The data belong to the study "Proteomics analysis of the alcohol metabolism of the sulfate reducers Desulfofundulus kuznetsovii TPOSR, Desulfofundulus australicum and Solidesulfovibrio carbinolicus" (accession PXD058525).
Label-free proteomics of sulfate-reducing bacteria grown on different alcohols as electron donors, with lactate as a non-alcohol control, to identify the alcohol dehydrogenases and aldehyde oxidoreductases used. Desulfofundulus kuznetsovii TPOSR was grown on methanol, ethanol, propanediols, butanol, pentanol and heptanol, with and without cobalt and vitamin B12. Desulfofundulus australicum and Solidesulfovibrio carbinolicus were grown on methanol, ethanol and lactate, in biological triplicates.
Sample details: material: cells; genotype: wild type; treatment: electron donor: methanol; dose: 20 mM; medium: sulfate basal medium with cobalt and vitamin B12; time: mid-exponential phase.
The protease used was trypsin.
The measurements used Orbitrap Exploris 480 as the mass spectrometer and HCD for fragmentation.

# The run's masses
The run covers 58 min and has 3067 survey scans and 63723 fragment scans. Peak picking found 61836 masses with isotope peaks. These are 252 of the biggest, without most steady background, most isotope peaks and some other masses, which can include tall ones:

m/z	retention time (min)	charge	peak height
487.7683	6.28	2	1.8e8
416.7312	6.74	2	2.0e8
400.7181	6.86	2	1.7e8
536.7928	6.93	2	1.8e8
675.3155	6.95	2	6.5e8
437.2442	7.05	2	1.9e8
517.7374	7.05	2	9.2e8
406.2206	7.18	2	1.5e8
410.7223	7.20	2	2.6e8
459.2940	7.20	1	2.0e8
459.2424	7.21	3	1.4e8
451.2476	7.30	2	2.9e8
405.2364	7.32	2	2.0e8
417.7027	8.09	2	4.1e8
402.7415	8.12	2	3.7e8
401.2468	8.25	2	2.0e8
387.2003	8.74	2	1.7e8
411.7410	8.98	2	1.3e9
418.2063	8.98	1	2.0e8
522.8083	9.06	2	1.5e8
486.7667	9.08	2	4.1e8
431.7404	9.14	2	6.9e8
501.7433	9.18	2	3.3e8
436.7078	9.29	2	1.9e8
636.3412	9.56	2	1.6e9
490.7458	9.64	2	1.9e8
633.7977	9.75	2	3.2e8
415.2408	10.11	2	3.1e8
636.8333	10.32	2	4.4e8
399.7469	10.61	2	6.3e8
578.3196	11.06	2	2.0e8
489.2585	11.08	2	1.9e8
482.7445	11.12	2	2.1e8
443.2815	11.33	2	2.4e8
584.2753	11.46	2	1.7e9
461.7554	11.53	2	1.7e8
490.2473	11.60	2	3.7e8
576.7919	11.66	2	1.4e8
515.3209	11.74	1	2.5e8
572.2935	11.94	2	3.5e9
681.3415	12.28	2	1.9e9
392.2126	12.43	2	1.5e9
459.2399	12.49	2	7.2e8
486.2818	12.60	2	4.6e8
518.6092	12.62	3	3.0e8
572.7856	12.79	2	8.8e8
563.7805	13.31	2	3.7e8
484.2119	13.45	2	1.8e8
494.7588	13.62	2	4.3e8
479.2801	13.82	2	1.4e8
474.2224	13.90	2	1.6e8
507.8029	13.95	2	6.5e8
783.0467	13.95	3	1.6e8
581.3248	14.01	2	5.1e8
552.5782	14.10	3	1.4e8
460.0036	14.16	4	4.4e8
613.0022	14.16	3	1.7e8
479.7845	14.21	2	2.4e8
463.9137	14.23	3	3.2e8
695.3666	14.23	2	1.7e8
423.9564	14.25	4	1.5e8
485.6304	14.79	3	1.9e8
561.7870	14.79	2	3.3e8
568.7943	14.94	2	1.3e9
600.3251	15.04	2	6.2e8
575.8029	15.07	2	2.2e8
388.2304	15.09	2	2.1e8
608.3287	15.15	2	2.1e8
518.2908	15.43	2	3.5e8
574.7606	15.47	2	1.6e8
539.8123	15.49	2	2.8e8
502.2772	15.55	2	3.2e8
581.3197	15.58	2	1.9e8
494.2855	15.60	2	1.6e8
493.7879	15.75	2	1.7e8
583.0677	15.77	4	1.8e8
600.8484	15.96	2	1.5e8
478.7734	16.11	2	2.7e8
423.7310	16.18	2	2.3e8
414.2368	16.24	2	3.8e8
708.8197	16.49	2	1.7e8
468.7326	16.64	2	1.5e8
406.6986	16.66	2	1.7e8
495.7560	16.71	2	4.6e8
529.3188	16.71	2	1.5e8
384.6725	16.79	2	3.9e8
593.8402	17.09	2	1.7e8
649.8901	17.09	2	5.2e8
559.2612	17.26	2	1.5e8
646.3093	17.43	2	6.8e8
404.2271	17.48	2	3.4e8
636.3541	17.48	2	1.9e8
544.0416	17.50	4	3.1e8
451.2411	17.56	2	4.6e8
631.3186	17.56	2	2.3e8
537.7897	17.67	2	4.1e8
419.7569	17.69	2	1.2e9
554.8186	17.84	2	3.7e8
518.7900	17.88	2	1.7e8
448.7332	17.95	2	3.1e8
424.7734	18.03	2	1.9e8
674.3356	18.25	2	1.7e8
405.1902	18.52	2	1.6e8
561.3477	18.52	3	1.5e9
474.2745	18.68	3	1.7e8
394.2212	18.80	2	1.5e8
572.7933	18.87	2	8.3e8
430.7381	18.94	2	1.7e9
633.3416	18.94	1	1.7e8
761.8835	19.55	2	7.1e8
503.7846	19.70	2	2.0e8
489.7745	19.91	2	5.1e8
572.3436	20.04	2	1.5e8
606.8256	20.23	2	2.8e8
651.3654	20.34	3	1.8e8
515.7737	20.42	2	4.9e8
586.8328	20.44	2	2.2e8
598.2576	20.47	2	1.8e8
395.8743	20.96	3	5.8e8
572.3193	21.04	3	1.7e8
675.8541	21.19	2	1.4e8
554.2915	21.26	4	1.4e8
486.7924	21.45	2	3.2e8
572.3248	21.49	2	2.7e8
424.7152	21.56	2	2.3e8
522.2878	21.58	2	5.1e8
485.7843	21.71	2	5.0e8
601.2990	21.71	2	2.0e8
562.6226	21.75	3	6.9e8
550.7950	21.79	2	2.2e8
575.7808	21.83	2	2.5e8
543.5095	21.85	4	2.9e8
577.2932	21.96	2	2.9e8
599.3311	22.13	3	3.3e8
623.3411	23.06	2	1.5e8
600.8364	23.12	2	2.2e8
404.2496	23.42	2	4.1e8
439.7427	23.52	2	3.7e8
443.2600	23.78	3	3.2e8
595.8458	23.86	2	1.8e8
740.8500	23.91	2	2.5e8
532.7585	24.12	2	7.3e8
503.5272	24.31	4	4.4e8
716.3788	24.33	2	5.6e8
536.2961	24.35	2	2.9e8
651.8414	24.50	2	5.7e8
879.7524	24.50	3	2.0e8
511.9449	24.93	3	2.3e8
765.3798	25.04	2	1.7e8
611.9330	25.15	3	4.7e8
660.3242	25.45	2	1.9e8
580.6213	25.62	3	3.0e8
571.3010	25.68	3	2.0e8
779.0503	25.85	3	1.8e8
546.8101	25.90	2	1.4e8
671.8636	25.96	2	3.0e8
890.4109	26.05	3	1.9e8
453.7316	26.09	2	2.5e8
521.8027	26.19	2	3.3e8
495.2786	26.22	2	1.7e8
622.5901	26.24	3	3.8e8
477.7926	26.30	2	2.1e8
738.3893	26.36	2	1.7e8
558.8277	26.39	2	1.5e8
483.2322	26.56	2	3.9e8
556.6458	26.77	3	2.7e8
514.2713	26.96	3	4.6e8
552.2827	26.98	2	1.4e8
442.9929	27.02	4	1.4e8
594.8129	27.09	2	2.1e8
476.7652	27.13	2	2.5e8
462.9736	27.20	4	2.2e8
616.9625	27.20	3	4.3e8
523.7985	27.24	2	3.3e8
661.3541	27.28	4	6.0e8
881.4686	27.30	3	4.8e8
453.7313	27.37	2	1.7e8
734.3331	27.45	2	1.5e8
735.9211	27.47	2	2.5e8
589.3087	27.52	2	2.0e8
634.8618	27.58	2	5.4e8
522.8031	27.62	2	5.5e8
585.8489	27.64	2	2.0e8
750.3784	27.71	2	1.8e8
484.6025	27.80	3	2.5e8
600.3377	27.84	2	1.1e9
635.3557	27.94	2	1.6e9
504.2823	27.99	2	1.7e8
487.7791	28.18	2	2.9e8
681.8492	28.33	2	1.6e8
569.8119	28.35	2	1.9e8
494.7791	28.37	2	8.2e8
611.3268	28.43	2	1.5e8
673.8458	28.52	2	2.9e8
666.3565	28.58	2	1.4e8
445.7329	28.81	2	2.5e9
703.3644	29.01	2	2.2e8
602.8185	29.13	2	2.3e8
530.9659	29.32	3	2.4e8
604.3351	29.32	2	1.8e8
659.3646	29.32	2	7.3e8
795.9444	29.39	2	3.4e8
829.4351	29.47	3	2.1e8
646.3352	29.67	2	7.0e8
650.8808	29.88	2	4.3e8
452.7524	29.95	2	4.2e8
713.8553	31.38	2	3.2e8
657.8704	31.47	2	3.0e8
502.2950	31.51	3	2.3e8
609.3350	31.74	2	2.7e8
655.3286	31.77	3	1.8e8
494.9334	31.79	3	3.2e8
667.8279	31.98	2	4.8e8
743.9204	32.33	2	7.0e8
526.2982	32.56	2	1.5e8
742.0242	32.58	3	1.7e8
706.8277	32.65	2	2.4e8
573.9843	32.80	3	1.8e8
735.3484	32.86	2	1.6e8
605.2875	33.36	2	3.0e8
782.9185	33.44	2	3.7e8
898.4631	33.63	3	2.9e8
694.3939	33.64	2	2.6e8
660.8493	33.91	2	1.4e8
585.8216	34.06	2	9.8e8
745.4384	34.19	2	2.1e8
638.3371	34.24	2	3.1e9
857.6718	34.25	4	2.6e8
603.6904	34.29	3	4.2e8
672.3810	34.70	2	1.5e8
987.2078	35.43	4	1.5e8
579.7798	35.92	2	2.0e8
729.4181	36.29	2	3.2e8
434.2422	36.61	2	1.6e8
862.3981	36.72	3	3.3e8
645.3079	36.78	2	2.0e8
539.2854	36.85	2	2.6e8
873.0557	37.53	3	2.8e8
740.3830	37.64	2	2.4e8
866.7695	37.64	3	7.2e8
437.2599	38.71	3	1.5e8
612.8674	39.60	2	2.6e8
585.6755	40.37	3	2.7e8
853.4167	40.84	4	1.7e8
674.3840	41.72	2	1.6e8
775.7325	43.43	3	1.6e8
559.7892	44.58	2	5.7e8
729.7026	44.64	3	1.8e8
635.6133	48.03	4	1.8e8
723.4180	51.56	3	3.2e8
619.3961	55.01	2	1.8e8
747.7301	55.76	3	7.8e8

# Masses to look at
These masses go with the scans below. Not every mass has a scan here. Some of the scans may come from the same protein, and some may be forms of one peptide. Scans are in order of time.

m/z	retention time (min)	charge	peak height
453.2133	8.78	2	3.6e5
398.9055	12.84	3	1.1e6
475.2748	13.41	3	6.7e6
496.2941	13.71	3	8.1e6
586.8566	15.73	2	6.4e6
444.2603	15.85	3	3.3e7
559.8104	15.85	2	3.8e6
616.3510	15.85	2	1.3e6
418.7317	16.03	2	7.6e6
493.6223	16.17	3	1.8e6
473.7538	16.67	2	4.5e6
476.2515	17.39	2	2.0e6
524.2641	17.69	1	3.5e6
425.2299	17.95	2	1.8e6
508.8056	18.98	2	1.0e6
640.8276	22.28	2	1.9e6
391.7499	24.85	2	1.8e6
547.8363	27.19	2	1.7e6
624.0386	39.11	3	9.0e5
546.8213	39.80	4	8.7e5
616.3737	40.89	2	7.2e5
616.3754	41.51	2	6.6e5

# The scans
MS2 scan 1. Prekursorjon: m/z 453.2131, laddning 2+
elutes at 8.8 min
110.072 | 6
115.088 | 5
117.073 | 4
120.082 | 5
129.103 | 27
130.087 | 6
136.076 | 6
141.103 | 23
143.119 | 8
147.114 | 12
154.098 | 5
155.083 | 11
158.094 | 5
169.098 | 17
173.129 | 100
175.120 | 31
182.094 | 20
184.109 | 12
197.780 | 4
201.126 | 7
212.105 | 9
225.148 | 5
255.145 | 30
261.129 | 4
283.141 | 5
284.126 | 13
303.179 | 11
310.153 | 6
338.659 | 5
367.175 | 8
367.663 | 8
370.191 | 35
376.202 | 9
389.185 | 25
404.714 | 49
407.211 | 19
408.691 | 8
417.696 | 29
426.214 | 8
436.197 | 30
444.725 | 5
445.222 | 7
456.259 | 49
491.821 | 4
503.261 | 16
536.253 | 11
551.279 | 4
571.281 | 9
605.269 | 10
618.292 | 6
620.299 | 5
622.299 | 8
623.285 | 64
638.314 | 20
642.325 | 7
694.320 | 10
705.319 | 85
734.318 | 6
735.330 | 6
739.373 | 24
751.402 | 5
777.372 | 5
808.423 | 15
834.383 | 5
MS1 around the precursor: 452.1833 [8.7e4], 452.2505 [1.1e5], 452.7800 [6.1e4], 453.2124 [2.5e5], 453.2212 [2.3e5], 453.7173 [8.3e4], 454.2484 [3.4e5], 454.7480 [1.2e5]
Fragment ions: -
Top candidate: unassigned

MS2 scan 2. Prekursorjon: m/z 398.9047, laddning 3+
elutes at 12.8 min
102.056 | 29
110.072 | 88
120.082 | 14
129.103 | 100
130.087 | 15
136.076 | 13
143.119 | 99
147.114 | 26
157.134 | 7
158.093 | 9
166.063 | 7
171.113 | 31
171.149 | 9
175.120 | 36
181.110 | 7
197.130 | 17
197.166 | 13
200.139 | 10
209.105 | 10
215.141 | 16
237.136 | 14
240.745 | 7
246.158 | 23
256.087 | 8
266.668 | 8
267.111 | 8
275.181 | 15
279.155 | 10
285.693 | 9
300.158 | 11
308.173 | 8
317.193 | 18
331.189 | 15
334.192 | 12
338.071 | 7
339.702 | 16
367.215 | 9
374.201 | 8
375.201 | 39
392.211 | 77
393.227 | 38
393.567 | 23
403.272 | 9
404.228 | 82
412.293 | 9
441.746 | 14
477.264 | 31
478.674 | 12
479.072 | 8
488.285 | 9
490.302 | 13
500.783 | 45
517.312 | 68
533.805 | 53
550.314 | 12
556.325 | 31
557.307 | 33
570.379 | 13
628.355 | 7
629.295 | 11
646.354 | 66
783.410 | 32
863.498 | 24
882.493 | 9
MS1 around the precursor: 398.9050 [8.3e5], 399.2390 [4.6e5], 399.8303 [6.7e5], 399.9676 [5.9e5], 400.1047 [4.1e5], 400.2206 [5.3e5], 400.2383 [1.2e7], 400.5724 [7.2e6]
Fragment ions: 175.12 is y1 +R, 246.16 is y2 +A, 317.19 is y3 +A, 404.23 is y4 +S, 517.31 is y5 +L, 646.35 is y6 +E, 783.41 is y7 +H, 392.21 is y7++, 882.49 is y8 +V, 441.75 is y8++, 477.26 is y9++ +A, 533.81 is y10++ +L, 412.29 is b4, 275.18 is b5++ +H, 339.70 is b6++ +E, 158.09 is y1-NH3, 266.67 is b5-NH3++, 331.19 is b6-NH3++, 393.23 is precursor-NH3+++, 143.12 is AV-CO internal, 171.11 is AV internal, 237.14 is VH internal, 267.11 is HE internal, 308.17 is AVH internal, 102.06 is immonium E, 110.07 is immonium H
Top candidate: KLAVHELSAAR
Estimated probability: 0.99

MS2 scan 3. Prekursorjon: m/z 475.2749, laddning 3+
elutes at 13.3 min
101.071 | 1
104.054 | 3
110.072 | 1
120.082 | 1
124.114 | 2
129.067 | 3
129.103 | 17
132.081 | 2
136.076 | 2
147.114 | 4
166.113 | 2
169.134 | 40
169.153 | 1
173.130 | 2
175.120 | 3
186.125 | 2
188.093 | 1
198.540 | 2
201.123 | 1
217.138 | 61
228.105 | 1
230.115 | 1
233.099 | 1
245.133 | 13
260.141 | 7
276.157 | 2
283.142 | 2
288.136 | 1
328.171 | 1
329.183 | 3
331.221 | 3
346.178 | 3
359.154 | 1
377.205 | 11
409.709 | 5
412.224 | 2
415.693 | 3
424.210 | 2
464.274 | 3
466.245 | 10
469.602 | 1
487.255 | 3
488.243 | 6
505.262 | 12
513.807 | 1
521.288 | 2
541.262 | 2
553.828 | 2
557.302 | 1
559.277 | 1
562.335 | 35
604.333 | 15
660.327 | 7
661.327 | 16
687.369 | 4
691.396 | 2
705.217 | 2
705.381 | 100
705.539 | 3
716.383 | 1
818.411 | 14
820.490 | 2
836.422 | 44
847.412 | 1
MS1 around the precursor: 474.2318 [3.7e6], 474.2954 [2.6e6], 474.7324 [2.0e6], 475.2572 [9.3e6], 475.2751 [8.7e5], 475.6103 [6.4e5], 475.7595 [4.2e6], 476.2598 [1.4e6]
Fragment ions: 175.12 is y1 +R, 331.22 is y2 +R, 166.11 is y2++, 464.27 is y8++, 513.81 is y9++ +V, 562.34 is y10++ +P, 553.83 is y10-NH3++, 283.14 is b3-H2O, 469.60 is precursor-NH3+++
Top candidate: DGKPVGVLTPERR
Estimated probability: 0.90
Likely interfering peptide: IMTVQTEK (2+), giving 147.11 is y1, 245.13 is b2, 276.16 is y2, 377.21 is y3, 505.26 is y4, 604.33 is y5, 705.38 is y6, 836.42 is y7

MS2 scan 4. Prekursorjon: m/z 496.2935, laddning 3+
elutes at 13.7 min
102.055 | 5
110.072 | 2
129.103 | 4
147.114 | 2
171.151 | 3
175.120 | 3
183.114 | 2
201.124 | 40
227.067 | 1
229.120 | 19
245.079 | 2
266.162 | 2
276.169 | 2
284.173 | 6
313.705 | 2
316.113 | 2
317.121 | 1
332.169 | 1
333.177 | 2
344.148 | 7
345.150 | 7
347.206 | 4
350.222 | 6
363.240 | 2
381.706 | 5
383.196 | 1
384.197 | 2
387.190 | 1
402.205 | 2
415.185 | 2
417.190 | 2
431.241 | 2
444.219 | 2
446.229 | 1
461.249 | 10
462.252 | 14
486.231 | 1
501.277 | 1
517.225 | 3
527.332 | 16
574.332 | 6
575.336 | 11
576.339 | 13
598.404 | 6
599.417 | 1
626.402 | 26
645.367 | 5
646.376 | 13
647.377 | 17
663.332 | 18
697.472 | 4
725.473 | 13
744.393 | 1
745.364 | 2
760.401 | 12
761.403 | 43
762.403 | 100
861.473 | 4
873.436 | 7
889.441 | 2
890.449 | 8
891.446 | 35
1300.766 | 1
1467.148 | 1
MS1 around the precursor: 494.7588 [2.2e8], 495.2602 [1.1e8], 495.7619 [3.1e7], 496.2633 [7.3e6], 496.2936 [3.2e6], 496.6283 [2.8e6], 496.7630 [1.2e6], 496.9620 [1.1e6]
Fragment ions: 147.11 is y1 +K, 333.18 is y3 +AD, 663.33 is y6 +SDK, 332.17 is y6++, 762.40 is y7 +V, 381.71 is y7++, 861.47 is y8 +V, 431.24 is y8++, 527.33 is b5, 626.40 is b6 +V, 313.71 is b6++, 725.47 is b7 +V, 363.24 is b7++, 129.10 is y1-H2O, 744.39 is y7-H2O, 598.40 is a6, 697.47 is a7
Top candidate: RVLTGVVVSDKADK
Estimated probability: 0.90
Likely interfering peptide: VEDALNATR (2+), giving 175.12 is y1, 229.12 is b2, 276.17 is y2, 344.15 is b3, 347.21 is y3, 415.19 is b4, 461.25 is y4, 574.33 is y5, 760.40 is y7, 889.44 is y8

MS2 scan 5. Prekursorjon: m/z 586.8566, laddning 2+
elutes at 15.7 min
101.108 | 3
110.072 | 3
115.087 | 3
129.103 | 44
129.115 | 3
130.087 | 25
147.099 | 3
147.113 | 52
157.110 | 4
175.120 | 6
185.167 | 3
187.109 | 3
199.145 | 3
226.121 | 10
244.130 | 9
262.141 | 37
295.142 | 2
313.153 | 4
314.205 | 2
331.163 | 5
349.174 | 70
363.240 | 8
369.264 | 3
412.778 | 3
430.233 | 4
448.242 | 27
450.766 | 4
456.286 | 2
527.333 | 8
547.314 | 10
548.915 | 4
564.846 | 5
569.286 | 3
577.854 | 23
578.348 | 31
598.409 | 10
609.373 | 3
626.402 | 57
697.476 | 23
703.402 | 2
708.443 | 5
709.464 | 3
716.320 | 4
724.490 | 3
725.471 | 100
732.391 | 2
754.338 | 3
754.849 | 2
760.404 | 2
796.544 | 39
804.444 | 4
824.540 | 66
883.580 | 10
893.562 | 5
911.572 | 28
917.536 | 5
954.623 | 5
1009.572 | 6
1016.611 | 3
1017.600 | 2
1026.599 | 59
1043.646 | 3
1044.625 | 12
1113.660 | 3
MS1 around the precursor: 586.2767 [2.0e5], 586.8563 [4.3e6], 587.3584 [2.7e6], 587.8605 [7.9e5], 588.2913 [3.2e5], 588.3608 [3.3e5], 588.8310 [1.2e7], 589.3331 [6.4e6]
Against scan 4, the neutral mass is about 314.16 Da lighter. Recurring here: that scan's b5, b6, b7, b7++ and y1. Moved by the same mass: that scan's y6 to 349.17 (y3 here), y7 to 448.24 (y4 here), y8 to 547.31 (y5 here).
Fragment ions: 147.11 is y1 +K, 262.14 is y2 +D, 349.17 is y3 +S, 448.24 is y4 +V, 547.31 is y5 +V, 703.40 is y7 +GV, 804.44 is y8 +T, 917.54 is y9 +L, 1016.61 is y10 +V, 369.26 is b3 +RVL, 527.33 is b5 +TG, 626.40 is b6 +V, 725.47 is b7 +V, 363.24 is b7++, 824.54 is b8 +V, 412.78 is b8++, 911.57 is b9 +S, 456.29 is b9++, 1026.60 is b10 +D, 129.10 is y1-H2O, 130.09 is y1-NH3, 244.13 is y2-H2O, 331.16 is y3-H2O, 430.23 is y4-H2O, 609.37 is b6-NH3, 708.44 is b7-NH3, 893.56 is b9-H2O, 1009.57 is b10-NH3, 129.12 is a1, 598.41 is a6, 697.48 is a7, 796.54 is a8, 883.58 is a9, 577.85 is precursor-H2O++, 578.35 is precursor-NH3++, 187.11 is VS internal, 199.15 is VV internal, 101.11 is immonium K
Top candidate: RVLTGVVVSDK
Estimated probability: 0.99

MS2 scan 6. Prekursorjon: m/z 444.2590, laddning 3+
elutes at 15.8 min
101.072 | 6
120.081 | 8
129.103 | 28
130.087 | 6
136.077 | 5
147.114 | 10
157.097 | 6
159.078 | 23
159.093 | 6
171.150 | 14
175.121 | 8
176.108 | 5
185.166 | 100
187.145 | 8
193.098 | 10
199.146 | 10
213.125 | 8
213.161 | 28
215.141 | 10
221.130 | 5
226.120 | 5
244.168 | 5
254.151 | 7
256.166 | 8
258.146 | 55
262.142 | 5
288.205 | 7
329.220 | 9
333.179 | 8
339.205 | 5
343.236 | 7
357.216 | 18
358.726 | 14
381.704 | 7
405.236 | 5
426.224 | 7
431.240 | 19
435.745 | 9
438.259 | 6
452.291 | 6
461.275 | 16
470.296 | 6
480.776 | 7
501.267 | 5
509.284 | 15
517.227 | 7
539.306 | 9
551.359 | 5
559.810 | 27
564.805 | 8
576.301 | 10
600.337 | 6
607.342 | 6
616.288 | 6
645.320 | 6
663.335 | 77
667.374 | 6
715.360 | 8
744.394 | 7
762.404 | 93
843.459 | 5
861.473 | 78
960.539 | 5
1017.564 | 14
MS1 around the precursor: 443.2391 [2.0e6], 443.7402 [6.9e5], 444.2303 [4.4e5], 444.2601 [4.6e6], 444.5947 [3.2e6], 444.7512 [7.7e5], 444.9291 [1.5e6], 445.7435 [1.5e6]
Compared with scan 4, this peptide measures about 156.10 Da lighter. The peaks in common include scan 4's y1, y3, y6, y7, y7++, y8 and y8++. Shifted by that mass: scan 4's b6 to 470.30 (b5 here).
Fragment ions: 147.11 is y1 +K, 262.14 is y2 +D, 333.18 is y3 +A, 461.28 is y4 +K, 576.30 is y5 +D, 663.34 is y6 +S, 762.40 is y7 +V, 381.70 is y7++, 861.47 is y8 +V, 431.24 is y8++, 960.54 is y9 +V, 480.78 is y9++, 1017.56 is y10 +G, 509.28 is y10++, 559.81 is y11++ +T, 213.16 is b2 +VL, 470.30 is b5 +TGV, 129.10 is y1-H2O, 130.09 is y1-NH3, 645.32 is y6-H2O, 744.39 is y7-H2O, 843.46 is y8-H2O, 607.34 is y12-H2O++, 452.29 is b5-H2O, 551.36 is b6-H2O, 185.17 is a2, 438.26 is precursor-H2O+++, 157.10 is GV internal, 159.08 is TG internal, 171.15 is VV-CO internal, 187.15 is LT-CO internal, 199.15 is VV internal, 215.14 is LT internal, 256.17 is GVV internal, 258.15 is TGV internal, 357.22 is TGVV internal
Top candidate: VLTGVVVSDKADK
Estimated probability: 0.99

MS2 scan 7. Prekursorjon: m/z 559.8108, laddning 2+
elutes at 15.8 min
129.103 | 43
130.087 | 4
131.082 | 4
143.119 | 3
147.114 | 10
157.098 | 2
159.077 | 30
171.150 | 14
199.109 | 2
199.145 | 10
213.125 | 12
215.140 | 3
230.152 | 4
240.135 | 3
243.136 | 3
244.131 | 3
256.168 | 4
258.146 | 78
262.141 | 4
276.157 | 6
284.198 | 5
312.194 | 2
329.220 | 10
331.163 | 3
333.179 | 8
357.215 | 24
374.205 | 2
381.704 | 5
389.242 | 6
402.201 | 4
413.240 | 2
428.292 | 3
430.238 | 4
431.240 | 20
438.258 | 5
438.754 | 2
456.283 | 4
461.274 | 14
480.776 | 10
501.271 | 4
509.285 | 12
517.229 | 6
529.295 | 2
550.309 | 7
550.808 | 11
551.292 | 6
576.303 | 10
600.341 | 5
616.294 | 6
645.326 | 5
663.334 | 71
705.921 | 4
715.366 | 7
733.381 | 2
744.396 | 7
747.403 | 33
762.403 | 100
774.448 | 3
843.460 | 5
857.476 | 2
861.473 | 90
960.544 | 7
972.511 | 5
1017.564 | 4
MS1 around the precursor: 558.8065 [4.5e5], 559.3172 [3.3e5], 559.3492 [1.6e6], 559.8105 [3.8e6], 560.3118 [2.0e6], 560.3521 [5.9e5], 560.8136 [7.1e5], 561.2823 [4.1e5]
Against scan 6, the neutral mass is about 212.15 Da lighter. The two peak together, so the shorter may have broken off the longer in the ion source. Recurring here: that scan's y7, y7++, y8, y8++, y9, y9++, y10 and y10++. Shifted by that mass: that scan's b5 to 258.15 (b3 here).
Fragment ions: 147.11 is y1 +K, 262.14 is y2 +D, 333.18 is y3 +A, 461.27 is y4 +K, 576.30 is y5 +D, 663.33 is y6 +S, 762.40 is y7 +V, 381.70 is y7++, 861.47 is y8 +V, 431.24 is y8++, 960.54 is y9 +V, 480.78 is y9++, 1017.56 is y10 +G, 509.29 is y10++, 159.08 is b2 +TG, 258.15 is b3 +V, 357.22 is b4 +V, 456.28 is b5 +V, 857.48 is b9, 972.51 is b10 +D, 129.10 is y1-H2O, 130.09 is y1-NH3, 244.13 is y2-H2O, 645.33 is y6-H2O, 744.40 is y7-H2O, 843.46 is y8-H2O, 240.14 is b3-H2O, 131.08 is a2, 230.15 is a3, 329.22 is a4, 428.29 is a5, 550.81 is precursor-H2O++, 551.29 is precursor-NH3++, 157.10 is GV internal, 171.15 is VV-CO internal, 199.15 is VV internal, 256.17 is GVV internal, 331.16 is SDK internal, 402.20 is SDKA internal
Top candidate: TGVVVSDKADK
Estimated probability: 0.99

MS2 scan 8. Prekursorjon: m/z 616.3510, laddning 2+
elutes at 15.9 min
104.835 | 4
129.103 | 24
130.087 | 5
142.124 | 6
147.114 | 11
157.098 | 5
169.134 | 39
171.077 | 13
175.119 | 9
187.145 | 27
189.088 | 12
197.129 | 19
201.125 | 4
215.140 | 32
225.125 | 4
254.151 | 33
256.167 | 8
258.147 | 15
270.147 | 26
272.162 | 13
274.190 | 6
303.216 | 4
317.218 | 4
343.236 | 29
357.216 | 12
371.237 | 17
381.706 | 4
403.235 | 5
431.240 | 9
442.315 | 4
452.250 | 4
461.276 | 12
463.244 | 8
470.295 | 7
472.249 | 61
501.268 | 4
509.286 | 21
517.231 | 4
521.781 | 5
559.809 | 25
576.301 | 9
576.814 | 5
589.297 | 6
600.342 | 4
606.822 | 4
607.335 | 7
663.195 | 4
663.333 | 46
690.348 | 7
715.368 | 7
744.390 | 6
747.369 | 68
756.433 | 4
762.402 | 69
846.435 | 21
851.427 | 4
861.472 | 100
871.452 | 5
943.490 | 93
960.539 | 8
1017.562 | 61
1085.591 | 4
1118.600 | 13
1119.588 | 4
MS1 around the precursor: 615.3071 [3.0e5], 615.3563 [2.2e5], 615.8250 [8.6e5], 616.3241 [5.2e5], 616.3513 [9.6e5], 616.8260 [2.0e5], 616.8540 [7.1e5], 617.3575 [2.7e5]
Compared with scan 6, this peptide measures about 99.07 Da lighter. The two peak together, so the shorter may have broken off the longer in the ion source. Recurring here: scan 6's y7, y7++, y8, y8++, y9, y10, y10++ and y11++.
Fragment ions: 147.11 is y1 +K, 461.28 is y4 +KAD, 576.30 is y5 +D, 663.33 is y6 +S, 762.40 is y7 +V, 381.71 is y7++, 861.47 is y8 +V, 431.24 is y8++, 960.54 is y9 +V, 1017.56 is y10 +G, 509.29 is y10++, 1118.60 is y11 +T, 559.81 is y11++, 215.14 is b2 +LT, 272.16 is b3 +G, 470.30 is b5 +VV, 1085.59 is b11, 129.10 is y1-H2O, 130.09 is y1-NH3, 744.39 is y7-H2O, 197.13 is b2-H2O, 254.15 is b3-H2O, 187.15 is a2, 157.10 is GV internal, 256.17 is GVV internal, 258.15 is TGV internal, 357.22 is TGVV internal
Top candidate: LTGVVVSDKADK
Estimated probability: 0.99

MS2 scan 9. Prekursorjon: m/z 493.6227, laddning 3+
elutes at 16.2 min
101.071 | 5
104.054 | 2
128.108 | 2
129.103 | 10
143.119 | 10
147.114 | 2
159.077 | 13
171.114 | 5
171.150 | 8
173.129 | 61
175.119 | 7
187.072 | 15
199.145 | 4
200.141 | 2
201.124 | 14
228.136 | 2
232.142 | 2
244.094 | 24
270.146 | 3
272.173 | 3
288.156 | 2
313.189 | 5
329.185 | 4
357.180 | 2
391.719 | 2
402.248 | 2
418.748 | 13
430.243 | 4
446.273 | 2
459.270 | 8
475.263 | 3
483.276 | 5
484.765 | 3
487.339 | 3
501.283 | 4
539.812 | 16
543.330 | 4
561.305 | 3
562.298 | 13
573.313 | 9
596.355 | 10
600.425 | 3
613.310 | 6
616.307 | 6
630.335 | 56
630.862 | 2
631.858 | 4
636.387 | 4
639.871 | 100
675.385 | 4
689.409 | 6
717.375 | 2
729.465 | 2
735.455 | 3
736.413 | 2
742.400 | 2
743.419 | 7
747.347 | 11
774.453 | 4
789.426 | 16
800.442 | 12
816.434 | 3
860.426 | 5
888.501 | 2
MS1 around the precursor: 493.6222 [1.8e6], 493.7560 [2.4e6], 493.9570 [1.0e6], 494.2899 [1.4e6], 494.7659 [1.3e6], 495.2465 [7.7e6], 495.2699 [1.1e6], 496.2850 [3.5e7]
Fragment ions: 175.12 is y1 +R, 446.27 is y4 +LSA, 543.33 is y5 +P, 418.75 is y7++ +HR, 483.28 is y8++ +E, 539.81 is y9++ +I, 596.36 is y10++ +I, 639.87 is y11++ +S, 689.41 is y12++ +V, 201.12 is b2 +TV, 288.16 is b3 +S, 630.86 is y11-H2O++, 270.15 is b3-H2O, 173.13 is a2, 159.08 is SA internal
Top candidate: TVSIIEHRPLSAR
Estimated probability: 0.99

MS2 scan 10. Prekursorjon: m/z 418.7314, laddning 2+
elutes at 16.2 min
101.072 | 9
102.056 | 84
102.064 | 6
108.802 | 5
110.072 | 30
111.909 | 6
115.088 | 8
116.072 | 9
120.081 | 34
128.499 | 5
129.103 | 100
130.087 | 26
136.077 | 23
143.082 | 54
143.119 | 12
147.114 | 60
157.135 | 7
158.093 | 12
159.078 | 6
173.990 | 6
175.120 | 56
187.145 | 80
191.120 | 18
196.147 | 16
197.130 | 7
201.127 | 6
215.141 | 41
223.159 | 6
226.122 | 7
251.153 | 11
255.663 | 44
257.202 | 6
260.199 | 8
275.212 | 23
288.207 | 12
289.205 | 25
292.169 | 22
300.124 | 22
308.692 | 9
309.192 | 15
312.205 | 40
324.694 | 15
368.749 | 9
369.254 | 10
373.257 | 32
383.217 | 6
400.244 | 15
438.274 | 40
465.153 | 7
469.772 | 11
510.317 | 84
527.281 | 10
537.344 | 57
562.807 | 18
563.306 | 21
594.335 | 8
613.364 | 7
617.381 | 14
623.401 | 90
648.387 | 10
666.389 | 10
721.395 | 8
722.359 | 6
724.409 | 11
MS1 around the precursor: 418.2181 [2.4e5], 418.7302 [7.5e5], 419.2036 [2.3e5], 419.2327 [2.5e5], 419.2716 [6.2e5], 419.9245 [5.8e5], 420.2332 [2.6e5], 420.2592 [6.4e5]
Fragment ions: -
Top candidate: not identified

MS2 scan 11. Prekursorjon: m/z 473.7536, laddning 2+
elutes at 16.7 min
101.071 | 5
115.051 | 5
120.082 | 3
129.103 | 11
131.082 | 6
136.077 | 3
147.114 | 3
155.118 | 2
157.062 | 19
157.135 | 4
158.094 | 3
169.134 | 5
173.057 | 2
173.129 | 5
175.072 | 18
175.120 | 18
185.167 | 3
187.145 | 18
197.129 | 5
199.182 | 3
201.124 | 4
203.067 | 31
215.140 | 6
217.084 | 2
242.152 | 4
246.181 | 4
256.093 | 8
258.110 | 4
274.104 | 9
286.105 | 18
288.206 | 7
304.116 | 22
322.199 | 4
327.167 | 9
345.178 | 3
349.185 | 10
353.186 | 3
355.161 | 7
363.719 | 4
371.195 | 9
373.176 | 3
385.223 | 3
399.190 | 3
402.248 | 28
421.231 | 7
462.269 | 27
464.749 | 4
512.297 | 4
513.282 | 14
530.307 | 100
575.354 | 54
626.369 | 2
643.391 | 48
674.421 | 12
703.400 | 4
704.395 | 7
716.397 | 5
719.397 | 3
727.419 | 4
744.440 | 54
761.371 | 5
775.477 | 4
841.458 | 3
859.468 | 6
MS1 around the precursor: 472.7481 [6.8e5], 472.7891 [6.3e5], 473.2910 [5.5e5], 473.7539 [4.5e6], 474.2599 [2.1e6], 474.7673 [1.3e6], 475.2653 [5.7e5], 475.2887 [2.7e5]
Fragment ions: 175.12 is y1 +R, 288.21 is y2 +L, 402.25 is y3 +N, 530.31 is y4 +Q, 643.39 is y5 +L, 322.20 is y5++, 744.44 is y6 +T, 859.47 is y7 +D, 203.07 is b2 +SD, 304.12 is b3 +T, 158.09 is y1-NH3, 385.22 is y3-NH3, 512.30 is y4-H2O, 513.28 is y4-NH3, 626.37 is y5-NH3, 727.42 is y6-NH3, 363.72 is y6-H2O++, 841.46 is y7-H2O, 421.23 is y7-H2O++, 286.11 is b3-H2O, 399.19 is b4-H2O, 175.07 is a2, 464.75 is precursor-H2O++, 187.15 is TL-CO internal, 197.13 is TL-H2O internal, 215.14 is TL internal, 217.08 is DT internal, 242.15 is LQ internal, 101.07 is immonium Q
Top candidate: SDTLQNLR
Estimated probability: 0.99
Likely interfering peptide: GDTVILSSR (2+), giving 173.06 is b2, 274.10 is b3, 349.19 is y3, 373.18 is b4, 462.27 is y4, 575.35 is y5, 674.42 is y6

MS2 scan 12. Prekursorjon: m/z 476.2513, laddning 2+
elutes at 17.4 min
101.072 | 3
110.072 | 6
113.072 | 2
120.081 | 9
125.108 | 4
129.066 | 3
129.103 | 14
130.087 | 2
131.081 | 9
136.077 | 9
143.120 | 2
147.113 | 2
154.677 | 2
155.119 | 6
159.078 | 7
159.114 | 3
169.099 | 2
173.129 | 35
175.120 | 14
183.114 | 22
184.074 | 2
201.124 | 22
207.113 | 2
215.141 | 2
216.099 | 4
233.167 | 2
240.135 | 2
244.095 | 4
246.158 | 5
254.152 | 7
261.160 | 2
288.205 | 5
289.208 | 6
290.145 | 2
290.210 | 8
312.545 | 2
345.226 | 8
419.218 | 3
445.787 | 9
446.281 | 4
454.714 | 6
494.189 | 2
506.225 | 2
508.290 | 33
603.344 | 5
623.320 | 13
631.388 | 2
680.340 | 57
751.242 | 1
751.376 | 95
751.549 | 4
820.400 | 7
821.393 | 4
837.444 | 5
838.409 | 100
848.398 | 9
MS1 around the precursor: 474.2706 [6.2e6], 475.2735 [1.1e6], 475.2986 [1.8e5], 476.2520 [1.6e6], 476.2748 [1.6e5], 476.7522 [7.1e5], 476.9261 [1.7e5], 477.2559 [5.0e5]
Fragment ions: 175.12 is y1 +R, 246.16 is y2 +A, 345.23 is y3 +V, 508.29 is y4 +Y, 623.32 is y5 +D, 680.34 is y6 +G, 751.38 is y7 +A, 838.41 is y8 +S, 201.12 is b2 +LS, 820.40 is y8-H2O, 183.11 is b2-H2O, 254.15 is b3-H2O, 173.13 is a2, 101.07 is AG-CO internal, 129.07 is AG internal, 131.08 is SA-CO internal, 159.08 is SA internal, 216.10 is SAG internal, 244.10 is AGD internal, 136.08 is immonium Y
Top candidate: LSAGDYVAR
Estimated probability: 0.99

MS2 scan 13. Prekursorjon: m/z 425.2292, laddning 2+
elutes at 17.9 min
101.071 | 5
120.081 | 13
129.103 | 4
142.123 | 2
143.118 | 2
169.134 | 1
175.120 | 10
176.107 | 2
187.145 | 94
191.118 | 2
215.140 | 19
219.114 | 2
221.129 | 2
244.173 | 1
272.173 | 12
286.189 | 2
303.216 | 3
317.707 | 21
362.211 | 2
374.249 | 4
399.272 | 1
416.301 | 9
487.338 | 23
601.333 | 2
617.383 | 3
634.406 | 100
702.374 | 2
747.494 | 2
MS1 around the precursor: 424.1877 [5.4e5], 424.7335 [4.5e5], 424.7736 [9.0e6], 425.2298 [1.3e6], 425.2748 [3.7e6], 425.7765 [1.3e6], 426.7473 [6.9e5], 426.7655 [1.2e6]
Fragment ions: 175.12 is y1 +R, 272.17 is y2 +P, 601.33 is y5 +TLD, 702.37 is y6 +T, 221.13 is a2, 120.08 is immonium F
Top candidate: FTTLDPR
Estimated probability: 0.80
Other possibilities: another sequence or form 0.20

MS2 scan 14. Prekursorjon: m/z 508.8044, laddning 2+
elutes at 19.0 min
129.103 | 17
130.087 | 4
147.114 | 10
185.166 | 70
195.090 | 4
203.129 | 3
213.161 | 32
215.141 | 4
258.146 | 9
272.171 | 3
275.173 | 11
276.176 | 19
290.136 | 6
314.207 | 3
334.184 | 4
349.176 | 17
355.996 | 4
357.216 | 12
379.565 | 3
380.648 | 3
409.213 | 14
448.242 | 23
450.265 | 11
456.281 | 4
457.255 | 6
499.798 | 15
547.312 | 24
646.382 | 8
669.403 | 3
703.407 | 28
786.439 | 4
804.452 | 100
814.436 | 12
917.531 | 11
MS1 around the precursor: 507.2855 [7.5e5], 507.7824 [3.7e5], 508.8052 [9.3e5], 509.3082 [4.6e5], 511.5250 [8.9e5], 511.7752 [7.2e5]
Against scan 5, the neutral mass is about 156.10 Da lighter. Shared peaks include that scan's y1, y3, y4, y5, y7, y8 and y9. Moved by the same mass: that scan's b3 to 213.16 (b2 here).
Fragment ions: 147.11 is y1 +K, 349.18 is y3 +SD, 448.24 is y4 +V, 547.31 is y5 +V, 646.38 is y6 +V, 703.41 is y7 +G, 804.45 is y8 +T, 917.53 is y9 +L, 213.16 is b2 +VL, 314.21 is b3 +T, 129.10 is y1-H2O, 130.09 is y1-NH3, 786.44 is y8-H2O, 450.27 is y9-H2O++, 185.17 is a2, 499.80 is precursor-H2O++, 215.14 is LT internal, 258.15 is TGV internal, 357.22 is TGVV internal
Top candidate: VLTGVVVSDK
Estimated probability: 0.99

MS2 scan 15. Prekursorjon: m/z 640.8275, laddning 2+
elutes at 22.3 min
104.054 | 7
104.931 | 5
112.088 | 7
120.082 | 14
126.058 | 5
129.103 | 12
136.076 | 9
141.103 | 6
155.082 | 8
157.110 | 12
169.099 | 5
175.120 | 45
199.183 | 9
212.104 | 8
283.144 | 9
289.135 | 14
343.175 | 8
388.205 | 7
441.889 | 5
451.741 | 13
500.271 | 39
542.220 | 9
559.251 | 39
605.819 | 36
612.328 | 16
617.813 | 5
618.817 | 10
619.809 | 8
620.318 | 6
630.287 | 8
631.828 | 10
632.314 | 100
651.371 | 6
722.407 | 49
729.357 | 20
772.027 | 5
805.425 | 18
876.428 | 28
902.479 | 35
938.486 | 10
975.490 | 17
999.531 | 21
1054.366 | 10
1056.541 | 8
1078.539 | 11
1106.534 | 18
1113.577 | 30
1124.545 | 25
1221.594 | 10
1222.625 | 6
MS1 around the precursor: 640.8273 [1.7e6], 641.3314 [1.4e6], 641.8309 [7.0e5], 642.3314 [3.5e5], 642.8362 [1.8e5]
Fragment ions: 175.12 is y1 +R, 651.37 is y5, 722.41 is y6 +A, 938.49 is y8 +TD, 1124.55 is y10 +GE, 343.18 is b3 +RGE, 559.25 is b5 +TD, 630.29 is b6 +A, 729.36 is b7 +V, 876.43 is b8 +F, 975.49 is b9 +V, 1106.53 is b10 +M, 157.11 is y1-H2O, 289.14 is y2-NH3, 388.21 is y3-NH3, 542.22 is b5-NH3, 1078.54 is a10, 631.83 is precursor-H2O++, 632.31 is precursor-NH3++, 104.05 is immonium M, 112.09 is immonium R-NH3, 120.08 is immonium F
Top candidate: RGETDAVFVMR
Estimated probability: 0.99

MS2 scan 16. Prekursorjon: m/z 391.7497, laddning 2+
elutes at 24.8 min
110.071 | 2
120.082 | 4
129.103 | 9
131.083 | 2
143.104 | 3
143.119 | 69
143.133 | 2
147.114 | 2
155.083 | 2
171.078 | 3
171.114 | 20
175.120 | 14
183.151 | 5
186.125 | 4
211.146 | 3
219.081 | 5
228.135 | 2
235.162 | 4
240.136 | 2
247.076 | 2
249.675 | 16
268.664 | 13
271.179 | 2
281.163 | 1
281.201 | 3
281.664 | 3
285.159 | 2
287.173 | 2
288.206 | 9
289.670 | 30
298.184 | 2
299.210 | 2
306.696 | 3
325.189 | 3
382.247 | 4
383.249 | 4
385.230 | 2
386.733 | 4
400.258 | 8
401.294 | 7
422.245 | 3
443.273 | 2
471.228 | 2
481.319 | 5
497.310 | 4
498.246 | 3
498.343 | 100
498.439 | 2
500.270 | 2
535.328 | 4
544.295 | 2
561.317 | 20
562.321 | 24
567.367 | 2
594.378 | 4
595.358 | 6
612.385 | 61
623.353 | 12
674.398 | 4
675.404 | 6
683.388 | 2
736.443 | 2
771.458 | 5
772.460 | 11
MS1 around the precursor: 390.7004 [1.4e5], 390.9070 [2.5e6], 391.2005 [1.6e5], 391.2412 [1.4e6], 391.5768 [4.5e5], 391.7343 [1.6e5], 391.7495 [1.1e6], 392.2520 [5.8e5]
Fragment ions: 175.12 is y1 +R, 288.21 is y2 +L, 401.29 is y3 +L, 498.34 is y4 +P, 249.68 is y4++, 612.39 is y5 +N, 306.70 is y5++, 171.11 is b2 +GL, 285.16 is b3 +N, 271.18 is y2-NH3, 481.32 is y4-NH3, 595.36 is y5-NH3, 298.18 is y5-NH3++, 143.12 is a2, 183.15 is PL-CO internal, 211.15 is PL internal, 228.14 is LN internal, 325.19 is LNP internal
Top candidate: GLNPLLR
Estimated probability: 0.85
Other possibilities: another sequence or form 0.15

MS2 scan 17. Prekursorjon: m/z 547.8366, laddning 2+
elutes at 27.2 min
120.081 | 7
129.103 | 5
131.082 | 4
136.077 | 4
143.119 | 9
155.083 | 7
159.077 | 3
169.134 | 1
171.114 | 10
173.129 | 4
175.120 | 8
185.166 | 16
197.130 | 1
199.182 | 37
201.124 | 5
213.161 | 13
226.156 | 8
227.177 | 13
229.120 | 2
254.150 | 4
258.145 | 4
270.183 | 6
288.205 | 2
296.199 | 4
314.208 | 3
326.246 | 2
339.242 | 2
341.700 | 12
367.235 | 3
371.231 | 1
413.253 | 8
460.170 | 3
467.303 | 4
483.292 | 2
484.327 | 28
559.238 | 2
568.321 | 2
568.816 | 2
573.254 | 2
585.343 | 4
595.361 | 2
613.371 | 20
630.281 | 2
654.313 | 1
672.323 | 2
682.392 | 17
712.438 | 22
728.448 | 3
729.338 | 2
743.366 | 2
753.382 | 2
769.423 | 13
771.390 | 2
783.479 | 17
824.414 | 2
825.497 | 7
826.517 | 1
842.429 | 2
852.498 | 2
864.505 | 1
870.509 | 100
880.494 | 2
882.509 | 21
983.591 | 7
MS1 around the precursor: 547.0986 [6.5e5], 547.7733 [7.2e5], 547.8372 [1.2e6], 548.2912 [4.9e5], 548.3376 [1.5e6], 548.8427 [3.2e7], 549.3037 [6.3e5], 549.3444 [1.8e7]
Fragment ions: 175.12 is y1 +R, 288.21 is y2 +L, 585.34 is y5 +PAE, 682.39 is y6 +P, 341.70 is y6++, 769.42 is y7 +S, 882.51 is y8 +L, 213.16 is b2 +VI, 326.25 is b3 +L, 864.51 is y8-H2O, 185.17 is a2, 296.20 is ILS-H2O internal, 314.21 is ILS internal
Top candidate: VILSPPAELR
Estimated probability: 0.99

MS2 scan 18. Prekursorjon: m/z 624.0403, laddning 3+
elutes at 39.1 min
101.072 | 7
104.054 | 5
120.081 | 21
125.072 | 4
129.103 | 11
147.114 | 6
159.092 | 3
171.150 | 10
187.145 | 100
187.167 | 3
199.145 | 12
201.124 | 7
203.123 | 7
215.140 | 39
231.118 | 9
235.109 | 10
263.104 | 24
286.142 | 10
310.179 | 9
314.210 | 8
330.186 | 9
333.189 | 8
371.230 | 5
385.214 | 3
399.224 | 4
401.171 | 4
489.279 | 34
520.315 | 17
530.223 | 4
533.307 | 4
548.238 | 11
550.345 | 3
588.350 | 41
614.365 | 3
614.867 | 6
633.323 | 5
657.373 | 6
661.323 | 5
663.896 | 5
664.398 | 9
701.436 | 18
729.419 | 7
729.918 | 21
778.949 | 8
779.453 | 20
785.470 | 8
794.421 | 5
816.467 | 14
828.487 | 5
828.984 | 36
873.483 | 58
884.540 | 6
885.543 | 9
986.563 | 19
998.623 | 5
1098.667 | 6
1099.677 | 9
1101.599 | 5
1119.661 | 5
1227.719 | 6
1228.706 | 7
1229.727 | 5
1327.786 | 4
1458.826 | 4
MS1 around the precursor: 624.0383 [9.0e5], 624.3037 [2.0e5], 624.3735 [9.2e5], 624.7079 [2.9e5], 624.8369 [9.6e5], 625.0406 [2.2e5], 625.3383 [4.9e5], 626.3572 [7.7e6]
Fragment ions: 147.11 is y1 +K, 310.18 is y2 +Y, 520.32 is y4 +PL, 657.37 is y5 +H, 785.47 is y6 +K, 884.54 is y7 +V, 1098.67 is y9 +TL, 1227.72 is y10 +E, 614.37 is y10++, 663.90 is y11++ +V, 729.42 is y12++ +M, 778.95 is y13++ +V, 828.49 is y14++ +V, 215.14 is b2 +TI, 314.21 is b3 +V, 873.48 is b8, 986.56 is b9 +L, 129.10 is y1-H2O, 187.15 is a2, 171.15 is VV-CO internal, 199.15 is VV internal, 203.12 is VM-CO internal, 231.12 is VM internal, 330.19 is VVM internal, 104.05 is immonium M
Top candidate: TIVVMVETLVKHPLYK
Estimated probability: 0.99
Likely interfering peptide: FDIGDIVGVTGR (2+), giving 263.10 is b2, 333.19 is y3, 489.28 is y5, 548.24 is b5, 588.35 is y6, 661.32 is b6, 701.44 is y7, 816.47 is y8, 1101.60 is y11

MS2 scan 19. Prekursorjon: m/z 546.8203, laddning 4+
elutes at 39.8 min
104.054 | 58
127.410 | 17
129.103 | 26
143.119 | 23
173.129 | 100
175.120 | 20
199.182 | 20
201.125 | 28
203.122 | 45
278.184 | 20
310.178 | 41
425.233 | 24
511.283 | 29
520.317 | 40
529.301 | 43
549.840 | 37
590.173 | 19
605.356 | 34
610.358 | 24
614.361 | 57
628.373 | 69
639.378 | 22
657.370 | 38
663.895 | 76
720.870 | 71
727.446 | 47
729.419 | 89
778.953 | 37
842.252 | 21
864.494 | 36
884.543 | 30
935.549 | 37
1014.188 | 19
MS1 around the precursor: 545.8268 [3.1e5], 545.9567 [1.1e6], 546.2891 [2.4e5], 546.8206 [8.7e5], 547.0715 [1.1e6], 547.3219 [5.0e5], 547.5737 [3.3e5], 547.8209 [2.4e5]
Relative to scan 18, this peptide measures about 314.15 Da heavier. Shared peaks include that scan's y2, y4, y5, y7, y10++, y11++, y12++ and y13++. Moved by the same mass: that scan's b2 to 529.30 (b5 here), b3 to 628.37 (b6 here).
Fragment ions: 310.18 is y2 +YK, 520.32 is y4 +PL, 657.37 is y5 +H, 884.54 is y7 +VK, 549.84 is y9++ +TL, 614.36 is y10++ +E, 663.90 is y11++ +V, 729.42 is y12++ +M, 778.95 is y13++ +V, 935.55 is y16++ +TIV, 529.30 is b5, 628.37 is b6 +V, 727.45 is b7 +V, 129.10 is y1-H2O, 605.36 is y10-H2O++, 610.36 is b6-H2O, 104.05 is immonium M
Top candidate: ADKTIVVMVETLVKHPLYK
Estimated probability: 0.99

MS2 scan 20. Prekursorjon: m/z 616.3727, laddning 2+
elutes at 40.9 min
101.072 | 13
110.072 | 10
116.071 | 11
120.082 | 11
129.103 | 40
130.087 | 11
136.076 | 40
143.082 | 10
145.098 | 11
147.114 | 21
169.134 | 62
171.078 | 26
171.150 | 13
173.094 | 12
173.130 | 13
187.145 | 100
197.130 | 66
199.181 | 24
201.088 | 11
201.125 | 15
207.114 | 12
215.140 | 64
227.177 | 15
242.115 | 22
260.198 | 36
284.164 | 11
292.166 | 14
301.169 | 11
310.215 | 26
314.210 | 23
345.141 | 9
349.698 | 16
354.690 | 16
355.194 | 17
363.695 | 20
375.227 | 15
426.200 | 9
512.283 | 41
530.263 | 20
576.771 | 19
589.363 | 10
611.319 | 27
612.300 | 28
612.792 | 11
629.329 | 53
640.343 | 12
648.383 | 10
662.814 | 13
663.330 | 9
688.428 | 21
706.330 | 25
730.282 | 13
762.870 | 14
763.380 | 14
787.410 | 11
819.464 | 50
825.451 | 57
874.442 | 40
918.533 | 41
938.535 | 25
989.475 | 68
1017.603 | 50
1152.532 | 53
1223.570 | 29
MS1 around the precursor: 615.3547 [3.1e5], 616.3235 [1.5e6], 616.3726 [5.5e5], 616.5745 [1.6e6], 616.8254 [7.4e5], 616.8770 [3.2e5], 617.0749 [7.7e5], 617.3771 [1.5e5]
Compared with scan 18, this peptide measures about 638.37 Da lighter. The peaks in common include scan 18's b2, b3 and y1. Shifted by that mass: that scan's y10 to 589.36 (y5 here).
Fragment ions: 147.11 is y1 +K, 589.36 is y5, 688.43 is y6 +V, 819.46 is y7 +M, 918.53 is y8 +V, 1017.60 is y9 +V, 215.14 is b2 +TI, 314.21 is b3 +V, 129.10 is y1-H2O, 130.09 is y1-NH3, 197.13 is b2-H2O, 187.15 is a2
Top candidate: TIVVMVETLVK
Estimated probability: 0.98
Likely interfering peptide: GKDQTVPVILSTAYDSFQHDLK (4+), giving 260.20 is y2, 375.23 is y3, 512.28 is y4, 530.26 is b5, 629.33 is b6, 640.34 is y5, 787.41 is y6, 825.45 is b8, 874.44 is y7, 938.54 is b9, 989.48 is y8, 1152.53 is y9, 1223.57 is y10

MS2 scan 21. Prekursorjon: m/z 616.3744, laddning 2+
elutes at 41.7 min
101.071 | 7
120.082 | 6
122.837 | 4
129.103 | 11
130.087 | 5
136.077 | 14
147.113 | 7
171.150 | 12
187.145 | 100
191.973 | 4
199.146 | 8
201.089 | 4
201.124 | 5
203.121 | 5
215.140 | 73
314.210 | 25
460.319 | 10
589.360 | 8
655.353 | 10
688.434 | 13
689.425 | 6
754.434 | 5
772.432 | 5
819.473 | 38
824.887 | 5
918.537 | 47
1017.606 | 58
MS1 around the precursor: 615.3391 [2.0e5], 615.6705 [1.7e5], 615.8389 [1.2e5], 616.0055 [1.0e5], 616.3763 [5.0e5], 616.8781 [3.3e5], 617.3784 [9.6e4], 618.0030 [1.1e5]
The same precursor as scan 20. Recurring here: scan 20's b2, b3, y1, y5, y6, y7, y8 and y9.
Fragment ions: 147.11 is y1 +K, 460.32 is y4 +TLV, 589.36 is y5 +E, 688.43 is y6 +V, 819.47 is y7 +M, 918.54 is y8 +V, 1017.61 is y9 +V, 215.14 is b2 +TI, 314.21 is b3 +V, 772.43 is b7, 129.10 is y1-H2O, 130.09 is y1-NH3, 187.15 is a2, 171.15 is VV-CO internal, 199.15 is VV internal
Top candidate: TIVVMVETLVK
Estimated probability: 0.99

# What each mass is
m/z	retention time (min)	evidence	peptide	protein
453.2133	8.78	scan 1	unknown	-
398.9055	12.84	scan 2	KLAVHELSAAR	Efflux RND transporter periplasmic adaptor subunit (A0A4P6HPX9)
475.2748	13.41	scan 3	DGKPVGVLTPERR	Cytochrome C biogenesis protein CcmF (A0A4P6I1M4)
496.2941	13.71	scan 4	RVLTGVVVSDKADK	rpsQ
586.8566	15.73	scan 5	RVLTGVVVSDK	rpsQ
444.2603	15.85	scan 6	VLTGVVVSDKADK	rpsQ
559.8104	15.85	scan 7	TGVVVSDKADK	rpsQ
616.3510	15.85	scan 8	LTGVVVSDKADK	rpsQ
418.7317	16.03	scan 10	unknown	-
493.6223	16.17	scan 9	TVSIIEHRPLSAR	rpsQ
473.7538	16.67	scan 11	SDTLQNLR	Efflux RND transporter periplasmic adaptor subunit (A0A4P6HPX9)
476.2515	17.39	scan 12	LSAGDYVAR	Efflux RND transporter periplasmic adaptor subunit (A0A4P6HPX9)
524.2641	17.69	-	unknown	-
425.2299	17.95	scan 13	FTTLDPR (uncertain)	Efflux RND transporter periplasmic adaptor subunit (A0A4P6HPX9), if the peptide is right
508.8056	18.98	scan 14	VLTGVVVSDK	rpsQ
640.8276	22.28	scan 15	RGETDAVFVMR	Efflux RND transporter periplasmic adaptor subunit (A0A4P6HPX9)
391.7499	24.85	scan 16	GLNPLLR	Cytochrome C biogenesis protein CcmF (A0A4P6I1M4)
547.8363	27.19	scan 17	VILSPPAELR	Efflux RND transporter periplasmic adaptor subunit (A0A4P6HPX9)
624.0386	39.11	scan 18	TIVVMVETLVKHPLYK	rpsQ
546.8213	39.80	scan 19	ADKTIVVMVETLVKHPLYK	rpsQ
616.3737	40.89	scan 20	TIVVMVETLVK	rpsQ
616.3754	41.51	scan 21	TIVVMVETLVK	rpsQ

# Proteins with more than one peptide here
- Scans 2, 11, 12, 15 and 17: 5 peptides of Efflux RND transporter periplasmic adaptor subunit (C3Y92_13435, A0A4P6HPX9, Solidesulfovibrio carbinolicus). These scans cover residues 2-9, 119-129, 152-160, 341-351 and 382-391 of its 401 residues. Scan 13 may belong here too.
- Scans 3 and 16: 2 peptides of Cytochrome C biogenesis protein CcmF (C3Y92_10830, A0A4P6I1M4, Solidesulfovibrio carbinolicus). These scans cover residues 160-166 and 547-559 of its 630 residues.
- Scans 4, 5, 6, 7, 8, 9, 14, 18, 19, 20 and 21: 10 peptides of Small ribosomal subunit protein uS17 (rpsQ, A0A4P6HP26, Solidesulfovibrio carbinolicus). These scans cover residues 9-38 and 61-73 of its 86 residues.